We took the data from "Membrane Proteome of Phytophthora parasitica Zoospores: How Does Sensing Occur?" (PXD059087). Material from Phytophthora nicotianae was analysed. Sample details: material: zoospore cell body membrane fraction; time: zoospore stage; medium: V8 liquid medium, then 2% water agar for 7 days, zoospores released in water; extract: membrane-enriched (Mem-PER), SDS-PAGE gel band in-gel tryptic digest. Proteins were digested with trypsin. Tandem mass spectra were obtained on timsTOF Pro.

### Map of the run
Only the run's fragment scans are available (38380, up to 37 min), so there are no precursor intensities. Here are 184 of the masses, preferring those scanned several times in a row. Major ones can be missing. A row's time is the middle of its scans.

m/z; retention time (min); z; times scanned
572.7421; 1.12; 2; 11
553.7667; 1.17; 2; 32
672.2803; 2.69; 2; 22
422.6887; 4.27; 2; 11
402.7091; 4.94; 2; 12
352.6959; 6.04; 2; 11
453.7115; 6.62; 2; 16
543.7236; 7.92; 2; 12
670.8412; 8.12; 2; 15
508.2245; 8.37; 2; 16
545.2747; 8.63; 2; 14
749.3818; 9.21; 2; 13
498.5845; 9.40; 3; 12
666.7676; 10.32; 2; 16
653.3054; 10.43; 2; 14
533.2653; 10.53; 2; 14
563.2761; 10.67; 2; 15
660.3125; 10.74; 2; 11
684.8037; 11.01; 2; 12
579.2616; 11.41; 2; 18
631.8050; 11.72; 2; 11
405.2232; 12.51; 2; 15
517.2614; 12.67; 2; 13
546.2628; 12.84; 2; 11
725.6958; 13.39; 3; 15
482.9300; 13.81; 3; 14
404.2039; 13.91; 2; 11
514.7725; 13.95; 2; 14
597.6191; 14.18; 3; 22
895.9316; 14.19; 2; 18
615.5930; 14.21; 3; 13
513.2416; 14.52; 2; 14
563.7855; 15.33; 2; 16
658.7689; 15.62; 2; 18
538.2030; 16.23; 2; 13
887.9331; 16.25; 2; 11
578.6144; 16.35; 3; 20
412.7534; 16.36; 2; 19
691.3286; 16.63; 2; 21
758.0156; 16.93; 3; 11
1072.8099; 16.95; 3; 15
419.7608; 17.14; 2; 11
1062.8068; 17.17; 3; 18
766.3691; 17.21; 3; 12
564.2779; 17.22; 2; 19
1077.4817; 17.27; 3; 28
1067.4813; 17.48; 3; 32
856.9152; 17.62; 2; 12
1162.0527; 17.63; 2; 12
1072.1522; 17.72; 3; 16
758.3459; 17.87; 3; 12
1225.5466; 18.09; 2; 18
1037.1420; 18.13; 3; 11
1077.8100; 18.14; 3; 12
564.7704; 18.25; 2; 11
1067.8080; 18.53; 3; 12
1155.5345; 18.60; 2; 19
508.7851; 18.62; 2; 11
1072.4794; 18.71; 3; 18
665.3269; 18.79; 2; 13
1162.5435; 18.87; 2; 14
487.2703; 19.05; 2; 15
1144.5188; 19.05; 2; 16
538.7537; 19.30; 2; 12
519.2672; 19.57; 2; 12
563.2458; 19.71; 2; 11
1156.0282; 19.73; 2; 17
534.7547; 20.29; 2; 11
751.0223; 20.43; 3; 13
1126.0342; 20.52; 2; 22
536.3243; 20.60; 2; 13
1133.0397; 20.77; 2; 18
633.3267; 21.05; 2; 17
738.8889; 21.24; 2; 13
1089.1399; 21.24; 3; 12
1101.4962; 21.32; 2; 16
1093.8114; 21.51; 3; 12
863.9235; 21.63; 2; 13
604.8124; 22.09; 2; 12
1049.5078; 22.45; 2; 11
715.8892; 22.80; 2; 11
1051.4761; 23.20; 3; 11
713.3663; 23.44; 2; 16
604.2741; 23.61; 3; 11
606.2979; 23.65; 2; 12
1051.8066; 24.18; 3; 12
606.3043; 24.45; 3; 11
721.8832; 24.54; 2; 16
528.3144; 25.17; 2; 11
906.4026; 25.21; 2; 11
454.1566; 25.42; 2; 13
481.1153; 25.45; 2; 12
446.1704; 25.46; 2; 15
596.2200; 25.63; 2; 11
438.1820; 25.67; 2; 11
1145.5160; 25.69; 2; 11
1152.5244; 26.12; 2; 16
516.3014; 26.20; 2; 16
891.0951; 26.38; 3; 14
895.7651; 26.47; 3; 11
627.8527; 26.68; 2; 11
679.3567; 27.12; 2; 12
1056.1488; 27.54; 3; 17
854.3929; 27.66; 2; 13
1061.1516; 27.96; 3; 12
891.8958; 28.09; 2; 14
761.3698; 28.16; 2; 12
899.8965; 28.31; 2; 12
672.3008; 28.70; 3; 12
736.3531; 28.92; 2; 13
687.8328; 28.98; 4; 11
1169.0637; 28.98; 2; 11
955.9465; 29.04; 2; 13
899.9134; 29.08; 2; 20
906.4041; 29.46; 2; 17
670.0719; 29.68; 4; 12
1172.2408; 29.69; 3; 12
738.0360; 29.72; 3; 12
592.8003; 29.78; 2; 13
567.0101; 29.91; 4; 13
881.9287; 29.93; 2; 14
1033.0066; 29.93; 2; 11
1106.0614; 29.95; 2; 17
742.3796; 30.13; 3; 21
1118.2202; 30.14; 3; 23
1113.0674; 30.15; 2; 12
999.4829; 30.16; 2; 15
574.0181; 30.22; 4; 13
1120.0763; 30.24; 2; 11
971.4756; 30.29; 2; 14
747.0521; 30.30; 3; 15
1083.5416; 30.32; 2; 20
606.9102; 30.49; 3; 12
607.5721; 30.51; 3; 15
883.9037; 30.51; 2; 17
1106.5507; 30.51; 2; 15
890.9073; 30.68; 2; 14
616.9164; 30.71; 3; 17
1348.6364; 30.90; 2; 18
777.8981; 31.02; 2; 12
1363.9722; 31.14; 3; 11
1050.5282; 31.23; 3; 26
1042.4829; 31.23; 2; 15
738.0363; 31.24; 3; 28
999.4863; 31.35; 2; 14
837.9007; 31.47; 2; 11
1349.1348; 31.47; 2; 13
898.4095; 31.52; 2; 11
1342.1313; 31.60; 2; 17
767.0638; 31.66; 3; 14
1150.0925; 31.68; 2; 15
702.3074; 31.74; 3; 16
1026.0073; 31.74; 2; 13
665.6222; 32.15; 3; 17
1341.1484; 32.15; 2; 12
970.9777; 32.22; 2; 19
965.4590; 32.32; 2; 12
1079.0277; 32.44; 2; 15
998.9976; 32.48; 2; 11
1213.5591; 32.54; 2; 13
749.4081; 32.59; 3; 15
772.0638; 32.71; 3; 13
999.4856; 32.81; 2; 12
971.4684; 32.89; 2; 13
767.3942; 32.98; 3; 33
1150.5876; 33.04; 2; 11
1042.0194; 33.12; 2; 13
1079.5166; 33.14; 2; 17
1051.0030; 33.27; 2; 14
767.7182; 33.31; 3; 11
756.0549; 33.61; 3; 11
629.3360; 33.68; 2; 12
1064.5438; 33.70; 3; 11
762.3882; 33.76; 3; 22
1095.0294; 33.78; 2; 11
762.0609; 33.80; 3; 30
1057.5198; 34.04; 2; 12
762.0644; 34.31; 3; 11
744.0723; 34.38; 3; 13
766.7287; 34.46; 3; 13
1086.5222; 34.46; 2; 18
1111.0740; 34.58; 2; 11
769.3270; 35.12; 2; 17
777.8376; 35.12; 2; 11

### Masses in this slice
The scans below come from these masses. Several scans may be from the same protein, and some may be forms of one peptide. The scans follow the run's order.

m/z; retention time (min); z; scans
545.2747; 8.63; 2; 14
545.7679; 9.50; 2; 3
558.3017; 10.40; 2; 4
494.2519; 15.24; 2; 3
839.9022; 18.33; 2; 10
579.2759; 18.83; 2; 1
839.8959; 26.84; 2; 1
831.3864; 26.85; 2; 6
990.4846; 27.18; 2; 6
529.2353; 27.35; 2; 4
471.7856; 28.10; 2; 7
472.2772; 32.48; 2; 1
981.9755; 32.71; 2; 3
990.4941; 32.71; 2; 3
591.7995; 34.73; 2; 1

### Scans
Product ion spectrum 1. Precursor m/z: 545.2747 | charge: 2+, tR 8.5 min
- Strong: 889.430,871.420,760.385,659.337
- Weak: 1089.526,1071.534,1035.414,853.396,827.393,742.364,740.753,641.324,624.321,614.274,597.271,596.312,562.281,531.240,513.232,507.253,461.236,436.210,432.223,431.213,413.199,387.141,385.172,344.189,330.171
Labelled peaks:
889.43  y8
659.34  y6
760.39  y7
871.42  y8-18
330.17  b3
562.28  y5
461.24  y4
431.21  b4
436.21  y8-18^2+
413.20  b4-18
742.36  y7-18
641.32  y6-18
385.17  internal PTGE
513.23  internal PTGEQ
Rank 1: SIETPTGEQK
Confidence in the match: 99%

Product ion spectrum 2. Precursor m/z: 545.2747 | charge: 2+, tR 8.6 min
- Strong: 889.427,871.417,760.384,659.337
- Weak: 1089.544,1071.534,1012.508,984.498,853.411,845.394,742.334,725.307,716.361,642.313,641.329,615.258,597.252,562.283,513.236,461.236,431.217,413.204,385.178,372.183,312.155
Same precursor as scan 1 and at about the same time. The peaks in common include scan 1's b4, y4, y5, y6, y7 and y8.
Labelled peaks:
659.34  y6
889.43  y8
760.38  y7
871.42  y8-18
431.22  b4
461.24  y4
562.28  y5
1089.54  prec
641.33  y6-18
984.50  y9-18
372.18  y7-17^2+
642.31  y6-17
413.20  b4-18
312.16  b3-18
Rank 1: SIETPTGEQK
Confidence in the match: 99%

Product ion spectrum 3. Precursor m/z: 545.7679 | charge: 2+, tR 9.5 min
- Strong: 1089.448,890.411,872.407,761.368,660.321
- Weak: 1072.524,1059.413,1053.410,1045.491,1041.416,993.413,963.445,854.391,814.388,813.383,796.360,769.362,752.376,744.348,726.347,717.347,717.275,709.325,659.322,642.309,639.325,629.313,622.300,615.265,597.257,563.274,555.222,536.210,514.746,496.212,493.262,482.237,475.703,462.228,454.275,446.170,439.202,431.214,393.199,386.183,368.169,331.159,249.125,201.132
Compared with scan 1, the neutral mass is about 0.99 Da heavier. Shared peaks include that scan's b4. Shifted by that mass: scan 1's y6 to 660.32, y7 to 761.37, y8 to 890.41.
Labelled peaks:
890.41  y8
660.32  y6
761.37  y7
872.41  y8-18
431.21  b4
642.31  y6-18
744.35  y7-17
629.31  b6
Rank 1: SIETPTGEQ(deam)K
Confidence in the match: 95%

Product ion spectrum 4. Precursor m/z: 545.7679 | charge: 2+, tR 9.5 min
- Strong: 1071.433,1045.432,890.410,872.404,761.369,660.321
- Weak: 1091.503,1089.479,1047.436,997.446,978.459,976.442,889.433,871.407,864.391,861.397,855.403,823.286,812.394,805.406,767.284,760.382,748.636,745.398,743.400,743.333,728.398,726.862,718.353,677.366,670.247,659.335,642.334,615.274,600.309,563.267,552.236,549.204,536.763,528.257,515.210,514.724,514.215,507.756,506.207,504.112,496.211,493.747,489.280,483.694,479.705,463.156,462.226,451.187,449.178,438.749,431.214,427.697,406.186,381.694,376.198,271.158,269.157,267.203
The same precursor as scan 3 and at about the same time. Recurring here: that scan's b4, y6, y7 and y8.
Labelled peaks:
890.41  y8
660.32  y6
761.37  y7
872.40  y8-18
514.22  internal PTGEQ(deam)
431.21  b4
536.76  prec-18^2+
563.27  y5
Rank 1: SIETPTGEQ(deam)K
Confidence in the match: 95%

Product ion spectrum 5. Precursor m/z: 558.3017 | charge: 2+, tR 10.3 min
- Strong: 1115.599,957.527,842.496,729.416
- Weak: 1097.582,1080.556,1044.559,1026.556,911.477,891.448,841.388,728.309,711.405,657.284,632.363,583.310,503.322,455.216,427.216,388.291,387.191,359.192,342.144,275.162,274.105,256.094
Labelled peaks:
729.42  y6
1115.60  prec
957.53  y8
842.50  y7
1044.56  y9
274.11  b3
359.19  a4
583.31  internal PEDIK
632.36  y5
256.09  b3-18
711.41  y6-18
503.32  y4
387.19  b4
455.22  internal DLPE
388.29  y3
1026.56  y9-18
841.39  b8
728.31  b7
Rank 1: ASDLPEDIKK
Confidence in the match: 99%

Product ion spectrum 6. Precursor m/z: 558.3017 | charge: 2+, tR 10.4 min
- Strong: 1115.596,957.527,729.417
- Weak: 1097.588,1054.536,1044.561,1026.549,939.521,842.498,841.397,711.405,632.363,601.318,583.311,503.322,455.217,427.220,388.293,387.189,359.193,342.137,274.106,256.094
Same precursor as scan 5 and at about the same time. Recurring here: scan 5's b8, y3, y4, y5, y6, y7, y8 and y9.
Labelled peaks:
729.42  y6
1115.60  prec
957.53  y8
1044.56  y9
842.50  y7
274.11  b3
359.19  a4
632.36  y5
583.31  internal PEDIK
455.22  internal DLPE
387.19  b4
256.09  b3-18
711.41  y6-18
503.32  y4
1026.55  y9-18
388.29  y3
939.52  y8-18
841.40  b8
Rank 1: ASDLPEDIKK
Confidence in the match: 99%

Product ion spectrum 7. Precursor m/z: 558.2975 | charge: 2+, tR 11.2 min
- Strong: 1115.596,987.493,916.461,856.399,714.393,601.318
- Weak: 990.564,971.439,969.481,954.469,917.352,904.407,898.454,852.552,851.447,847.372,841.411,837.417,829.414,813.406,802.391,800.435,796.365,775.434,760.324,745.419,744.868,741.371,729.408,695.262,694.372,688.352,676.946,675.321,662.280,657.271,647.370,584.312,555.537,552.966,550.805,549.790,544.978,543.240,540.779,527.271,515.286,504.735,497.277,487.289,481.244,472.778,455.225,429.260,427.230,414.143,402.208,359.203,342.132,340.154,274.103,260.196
Labelled peaks:
916.46  y8
601.32  y5
856.40  b8
987.49  y9
714.39  y6
969.48  b9
549.79  prec-17^2+
741.37  b7
829.41  y7
274.10  internal ASD
515.29  b5
898.45  y8-18
260.20  y2
497.28  b5-18
Rank 1: KASDLPEDIK
Confidence in the match: 99%

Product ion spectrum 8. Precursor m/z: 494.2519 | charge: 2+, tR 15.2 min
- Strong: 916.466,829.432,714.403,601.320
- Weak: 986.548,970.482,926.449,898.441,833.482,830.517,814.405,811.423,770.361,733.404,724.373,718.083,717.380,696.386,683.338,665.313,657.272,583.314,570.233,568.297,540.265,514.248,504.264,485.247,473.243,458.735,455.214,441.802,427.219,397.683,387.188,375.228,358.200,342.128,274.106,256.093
Relative to scan 7, this peptide measures about 128.09 Da lighter. The peaks in common include scan 7's y5, y6, y7 and y8. Shifted by that mass: scan 7's b5 to 387.19 (b4 here).
Labelled peaks:
601.32  y5
829.43  y7
714.40  y6
916.47  y8
342.13  internal PED
455.21  internal DLPE
274.11  b3
504.26  y4
375.23  y3
358.20  y3-17
696.39  y6-18
583.31  y5-18
256.09  b3-18
387.19  b4
458.74  y8^2+
485.25  prec-18^2+
811.42  y7-18
Rank 1: ASDLPEDIK
Confidence in the match: 99%

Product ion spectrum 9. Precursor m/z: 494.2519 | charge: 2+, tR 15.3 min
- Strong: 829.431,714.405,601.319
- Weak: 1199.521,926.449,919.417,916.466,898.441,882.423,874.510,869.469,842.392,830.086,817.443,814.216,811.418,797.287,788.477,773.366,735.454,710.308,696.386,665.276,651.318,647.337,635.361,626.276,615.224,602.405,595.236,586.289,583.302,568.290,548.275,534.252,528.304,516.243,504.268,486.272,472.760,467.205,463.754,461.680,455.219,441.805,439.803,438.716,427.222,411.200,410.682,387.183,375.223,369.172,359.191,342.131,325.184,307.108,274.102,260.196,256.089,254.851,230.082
Same precursor as scan 8 and at about the same time. Shared peaks include that scan's b3, b4, y3, y4, y5, y6, y7 and y8.
Labelled peaks:
601.32  y5
829.43  y7
714.41  y6
916.47  y8
504.27  y4
274.10  b3
342.13  internal PED
811.42  y7-18
583.30  y5-18
710.31  b7-18
387.18  b4
898.44  y8-18
359.19  a4
260.20  y2
696.39  y6-18
256.09  b3-18
375.22  y3
369.17  b4-18
Rank 1: ASDLPEDIK
Confidence in the match: 99%

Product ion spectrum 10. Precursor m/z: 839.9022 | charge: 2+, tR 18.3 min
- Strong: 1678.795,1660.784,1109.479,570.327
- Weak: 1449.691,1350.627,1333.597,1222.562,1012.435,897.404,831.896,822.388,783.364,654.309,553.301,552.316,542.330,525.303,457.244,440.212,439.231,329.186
Labelled peaks:
1678.80  prec
1109.48  y10
570.33  b5
1350.63  y12
553.30  b5-17
1222.56  y11
440.21  b4-17
457.24  b4
1449.69  y13
1333.60  y12-17
552.32  b5-18
897.40  y8
542.33  a5
654.31  y6
329.19  b3
1012.44  y9
783.36  y7
439.23  b4-18
Rank 1: QTVQIPDNEGGYTEK
Confidence in the match: 99%

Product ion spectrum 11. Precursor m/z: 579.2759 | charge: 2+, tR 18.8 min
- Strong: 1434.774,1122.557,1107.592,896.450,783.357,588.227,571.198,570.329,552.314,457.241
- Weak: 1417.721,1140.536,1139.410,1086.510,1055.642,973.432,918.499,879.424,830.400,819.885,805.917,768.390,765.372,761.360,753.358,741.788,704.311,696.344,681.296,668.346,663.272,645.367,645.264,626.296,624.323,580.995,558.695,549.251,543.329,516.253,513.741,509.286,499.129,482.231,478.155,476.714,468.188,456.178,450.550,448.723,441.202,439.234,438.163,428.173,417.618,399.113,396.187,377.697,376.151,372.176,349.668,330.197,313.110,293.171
Against scan 10, the neutral mass is about 521.25 Da lighter. Recurring here: scan 10's b4 and b5. Shifted by that mass: scan 10's y8 to 376.15 (y4 here), y10 to 588.23 (y6 here).
Labelled peaks:
588.23  y6
570.33  b5
457.24  b4
552.31  b5-18
896.45  b8
571.20  y6-17
879.42  b8-17
765.37  b7-17
439.23  b4-18
376.15  y4
Rank 1: QTVQIPDNEGG
Confidence in the match: 75%
Other possibilities: other 25%

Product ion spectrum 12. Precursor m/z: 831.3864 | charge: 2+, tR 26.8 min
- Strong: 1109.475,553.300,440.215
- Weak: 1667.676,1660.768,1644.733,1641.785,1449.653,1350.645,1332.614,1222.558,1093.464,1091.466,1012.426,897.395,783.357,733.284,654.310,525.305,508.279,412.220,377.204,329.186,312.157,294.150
Compared with scan 10, the neutral mass is about 17.03 Da lighter. Recurring here: that scan's y6, y7, y8, y9, y10 and y11. Moved by the same mass: that scan's b3 to 312.16, b4 to 440.22, b5 to 553.30.
Labelled peaks:
1109.48  y10
440.22  b4
553.30  b5
525.31  a5
1222.56  y11
1091.47  y10-18
654.31  y6
1332.61  y12-18
412.22  a4
312.16  b3
1012.43  y9
897.40  y8
294.15  b3-18
783.36  y7
377.20  y3
Rank 1: (pyro)-QTVQIPDNEGGYTEK
Confidence in the match: 99%

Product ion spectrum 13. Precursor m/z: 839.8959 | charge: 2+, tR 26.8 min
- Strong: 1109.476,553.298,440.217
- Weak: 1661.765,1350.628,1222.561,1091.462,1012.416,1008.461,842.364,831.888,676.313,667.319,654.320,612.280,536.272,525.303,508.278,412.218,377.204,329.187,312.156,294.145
The same precursor as scan 10, but 9 min later. The peaks in common include scan 10's b3, y6, y9, y10, y11 and y12.
Labelled peaks:
1109.48  y10
553.30  b5-17
440.22  b4-17
1222.56  y11
1350.63  y12
654.32  y6
1012.42  y9
312.16  b3-17
329.19  b3
377.20  y3
1091.46  y10-18
1008.46  b9-17
Rank 1: QTVQIPDNEGGYTEK
Confidence in the match: 90%

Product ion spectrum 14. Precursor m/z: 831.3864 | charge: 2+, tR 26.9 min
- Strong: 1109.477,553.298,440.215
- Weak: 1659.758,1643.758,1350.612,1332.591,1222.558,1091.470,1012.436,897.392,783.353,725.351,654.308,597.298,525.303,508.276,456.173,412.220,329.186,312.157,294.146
The same precursor as scan 12 and at about the same time. The peaks in common include that scan's b4, b5, y6, y7, y8, y9, y10 and y11.
Labelled peaks:
1109.48  y10
440.22  b4
553.30  b5
1222.56  y11
525.30  a5
1350.61  y12
1091.47  y10-18
654.31  y6
312.16  b3
897.39  y8
1012.44  y9
597.30  y5
412.22  a4
294.15  b3-18
1332.59  y12-18
783.35  y7
725.35  y13^2+
456.17  internal PDNE
Rank 1: (pyro)-QTVQIPDNEGGYTEK
Confidence in the match: 99%

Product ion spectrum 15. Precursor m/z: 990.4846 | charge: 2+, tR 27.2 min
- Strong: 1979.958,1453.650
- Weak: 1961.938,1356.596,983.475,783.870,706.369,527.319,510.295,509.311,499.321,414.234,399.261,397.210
Labelled peaks:
1979.96  prec
1453.65  y13
527.32  b5
414.23  b4
510.30  b5-17
509.31  b5-18
499.32  a5
983.48  y9
397.21  b4-17
783.87  y14^2+
706.37  y6
1356.60  y12
399.26  internal TIAI
Rank 1: QTIAIPDEEGGYTTTEVR
Confidence in the match: 90%

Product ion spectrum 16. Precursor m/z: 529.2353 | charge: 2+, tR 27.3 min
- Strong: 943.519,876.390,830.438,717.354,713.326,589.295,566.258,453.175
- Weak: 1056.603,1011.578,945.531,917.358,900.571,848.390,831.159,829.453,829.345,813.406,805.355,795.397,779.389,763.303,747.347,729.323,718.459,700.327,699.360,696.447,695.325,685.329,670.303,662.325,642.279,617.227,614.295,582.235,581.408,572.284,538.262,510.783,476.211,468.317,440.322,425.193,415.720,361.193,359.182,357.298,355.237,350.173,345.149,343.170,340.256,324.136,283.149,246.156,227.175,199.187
Labelled peaks:
713.33  b6
566.26  b5
453.18  b4
876.39  b7
685.33  a6
538.26  a5
345.15  y2
324.14  b3
695.33  b6-18
Rank 1: ADHEIFYY
Confidence in the match: 95%

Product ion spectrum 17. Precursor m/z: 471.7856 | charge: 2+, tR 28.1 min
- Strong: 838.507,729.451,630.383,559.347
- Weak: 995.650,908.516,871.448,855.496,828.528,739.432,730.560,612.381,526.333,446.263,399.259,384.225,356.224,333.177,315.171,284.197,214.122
Labelled peaks:
729.45  y7
630.38  y6
559.35  y5
446.26  y4
384.23  b4
333.18  y3
828.53  y8
284.20  internal VAL
739.43  b7
612.38  y6-18
356.22  y7-18^2+
214.12  b2
315.17  y3-18
Rank 1: NVVALLEGK
Confidence in the match: 99%

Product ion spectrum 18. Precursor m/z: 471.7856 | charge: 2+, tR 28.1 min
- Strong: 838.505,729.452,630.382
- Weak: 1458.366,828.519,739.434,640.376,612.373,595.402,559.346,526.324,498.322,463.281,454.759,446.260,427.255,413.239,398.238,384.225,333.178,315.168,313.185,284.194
The same precursor as scan 17 and at about the same time. Shared peaks include that scan's b4, b7, y3, y4, y5, y6, y7 and y8.
Labelled peaks:
729.45  y7
630.38  y6
559.35  y5
446.26  y4
333.18  y3
828.52  y8
313.19  b3
427.26  internal ALLE
739.43  b7
612.37  y6-18
315.17  y3-18
384.23  b4
413.24  internal LLEG
Rank 1: NVVALLEGK
Confidence in the match: 99%

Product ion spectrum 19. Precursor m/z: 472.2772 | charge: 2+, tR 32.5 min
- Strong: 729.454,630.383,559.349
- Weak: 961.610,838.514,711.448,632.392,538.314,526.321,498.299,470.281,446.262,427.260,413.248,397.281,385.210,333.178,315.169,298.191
Relative to scan 17, the neutral mass is about 0.98 Da heavier. Recurring here: that scan's y3, y4, y5, y6 and y7. Moved by the same mass: that scan's b4 to 385.21.
Labelled peaks:
729.45  y7
630.38  y6
559.35  y5
446.26  y4
333.18  y3
315.17  y3-18
385.21  b4
427.26  internal ALLE
498.30  b5
711.45  y7-18
397.28  internal VALL
Rank 1: N(deam)VVALLEGK
Confidence in the match: 98%

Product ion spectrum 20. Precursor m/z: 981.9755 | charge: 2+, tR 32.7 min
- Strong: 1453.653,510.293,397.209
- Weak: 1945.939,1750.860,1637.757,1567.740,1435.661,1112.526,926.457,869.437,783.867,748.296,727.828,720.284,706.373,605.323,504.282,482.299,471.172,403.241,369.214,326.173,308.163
Compared with scan 15, the neutral mass is about 17.02 Da lighter. Recurring here: scan 15's y6, y13 and y14^2+. Moved by the same mass: scan 15's b4 to 397.21, b5 to 510.29.
Labelled peaks:
1453.65  y13
397.21  b4
510.29  b5
482.30  a5
783.87  y14^2+
326.17  b3
706.37  y6
1637.76  y15
1112.53  y10
926.46  y8
471.17  internal PDEE
369.21  a4
869.44  y7
504.28  y4
308.16  b3-18
605.32  y5
1750.86  y16
Rank 1: (pyro)-QTIAIPDEEGGYTTTEVR
Confidence in the match: 99%

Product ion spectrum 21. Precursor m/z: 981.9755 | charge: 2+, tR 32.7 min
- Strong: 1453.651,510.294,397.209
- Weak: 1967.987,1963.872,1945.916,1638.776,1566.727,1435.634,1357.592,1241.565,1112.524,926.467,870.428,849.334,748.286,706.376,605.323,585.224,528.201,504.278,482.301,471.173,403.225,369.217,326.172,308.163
Same precursor as scan 20 and at about the same time. Recurring here: that scan's b4, b5, y4, y5, y6, y8, y10 and y13.
Labelled peaks:
1453.65  y13
397.21  b4
510.29  b5
482.30  a5
326.17  b3
1566.73  y14
471.17  internal PDEE
1435.63  y13-18
369.22  a4
706.38  y6
926.47  y8
1112.52  y10
605.32  y5
1241.57  y11
403.23  y3
308.16  b3-18
504.28  y4
Rank 1: (pyro)-QTIAIPDEEGGYTTTEVR
Confidence in the match: 99%

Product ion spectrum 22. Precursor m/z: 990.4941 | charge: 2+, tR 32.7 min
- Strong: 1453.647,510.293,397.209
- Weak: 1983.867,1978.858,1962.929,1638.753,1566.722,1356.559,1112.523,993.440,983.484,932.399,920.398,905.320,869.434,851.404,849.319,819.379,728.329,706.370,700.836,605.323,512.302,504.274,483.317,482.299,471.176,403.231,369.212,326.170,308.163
The same precursor as scan 15, but 6 min later. Recurring here: that scan's y6, y9 and y13.
Labelled peaks:
1453.65  y13
510.29  b5-17
397.21  b4-17
1566.72  y14
326.17  b3-17
706.37  y6
983.48  y9
605.32  y5
869.43  y7
504.27  y4
819.38  y15^2+
851.40  b8-17
403.23  y3
1112.52  y10
Rank 1: QTIAIPDEEGGYTTTEVR
Confidence in the match: 90%

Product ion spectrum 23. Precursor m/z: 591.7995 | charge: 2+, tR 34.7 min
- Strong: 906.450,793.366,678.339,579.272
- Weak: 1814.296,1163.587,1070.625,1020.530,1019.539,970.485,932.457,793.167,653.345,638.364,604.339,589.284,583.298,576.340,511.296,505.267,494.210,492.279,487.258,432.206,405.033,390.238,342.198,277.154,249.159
Labelled peaks:
906.45  y7
793.37  y6
579.27  y4
678.34  y5
249.16  a2
277.15  b2
505.27  b4
1019.54  y8
576.34  a5
604.34  b5
432.21  y3
390.24  b3
583.30  prec-17^2+
487.26  b4-18
Rank 1: YLLDVFC(cam)PR
Confidence in the match: 99%

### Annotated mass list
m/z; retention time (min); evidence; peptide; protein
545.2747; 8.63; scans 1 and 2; SIETPTGEQK; EF-hand domain-containing protein (A0A0W8DWC5)
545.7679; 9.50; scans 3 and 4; SIETPTGEQ(deam)K; EF-hand domain-containing protein (A0A0W8DWC5)
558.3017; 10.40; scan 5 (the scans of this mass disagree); ASDLPEDIKK; EF-hand domain-containing protein (A0A0W8DWC5)
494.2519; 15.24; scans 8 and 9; ASDLPEDIK; EF-hand domain-containing protein (A0A0W8DWC5)
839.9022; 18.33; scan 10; QTVQIPDNEGGYTEK; EF-hand domain-containing protein (A0A0W8DWC5)
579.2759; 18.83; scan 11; QTVQIPDNEGG (uncertain); EF-hand domain-containing protein (A0A0W8DWC5), if the peptide is right
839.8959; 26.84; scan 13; QTVQIPDNEGGYTEK; EF-hand domain-containing protein (A0A0W8DWC5)
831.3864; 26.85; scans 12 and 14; (pyro)-QTVQIPDNEGGYTEK; EF-hand domain-containing protein (A0A0W8DWC5)
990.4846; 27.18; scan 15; QTIAIPDEEGGYTTTEVR; EF-hand domain-containing protein (A0A0W8DWC5)
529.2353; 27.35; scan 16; ADHEIFYY; EF-hand domain-containing protein (A0A0W8DWC5)
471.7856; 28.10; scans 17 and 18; NVVALLEGK; EF-hand domain-containing protein (A0A0W8DWC5)
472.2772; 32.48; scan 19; N(deam)VVALLEGK; EF-hand domain-containing protein (A0A0W8DWC5)
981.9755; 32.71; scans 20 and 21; (pyro)-QTIAIPDEEGGYTTTEVR; EF-hand domain-containing protein (A0A0W8DWC5)
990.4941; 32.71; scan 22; QTIAIPDEEGGYTTTEVR; EF-hand domain-containing protein (A0A0W8DWC5)
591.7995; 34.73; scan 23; YLLDVFC(cam)PR; EF-hand domain-containing protein (A0A0W8DWC5)

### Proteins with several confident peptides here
- Scans 1, 2, 3, 4, 5, 6, 7, 8, 9, 10, 12, 13, 14, 15, 16, 17, 18, 19, 20, 21, 22 and 23: 9 peptides of EF-hand domain-containing protein (AM587_10015771, A0A0W8DWC5). These scans cover residues 126-145, 167-182, 228-255 and 310-324 of its 605 residues. Scan 11 may belong here too.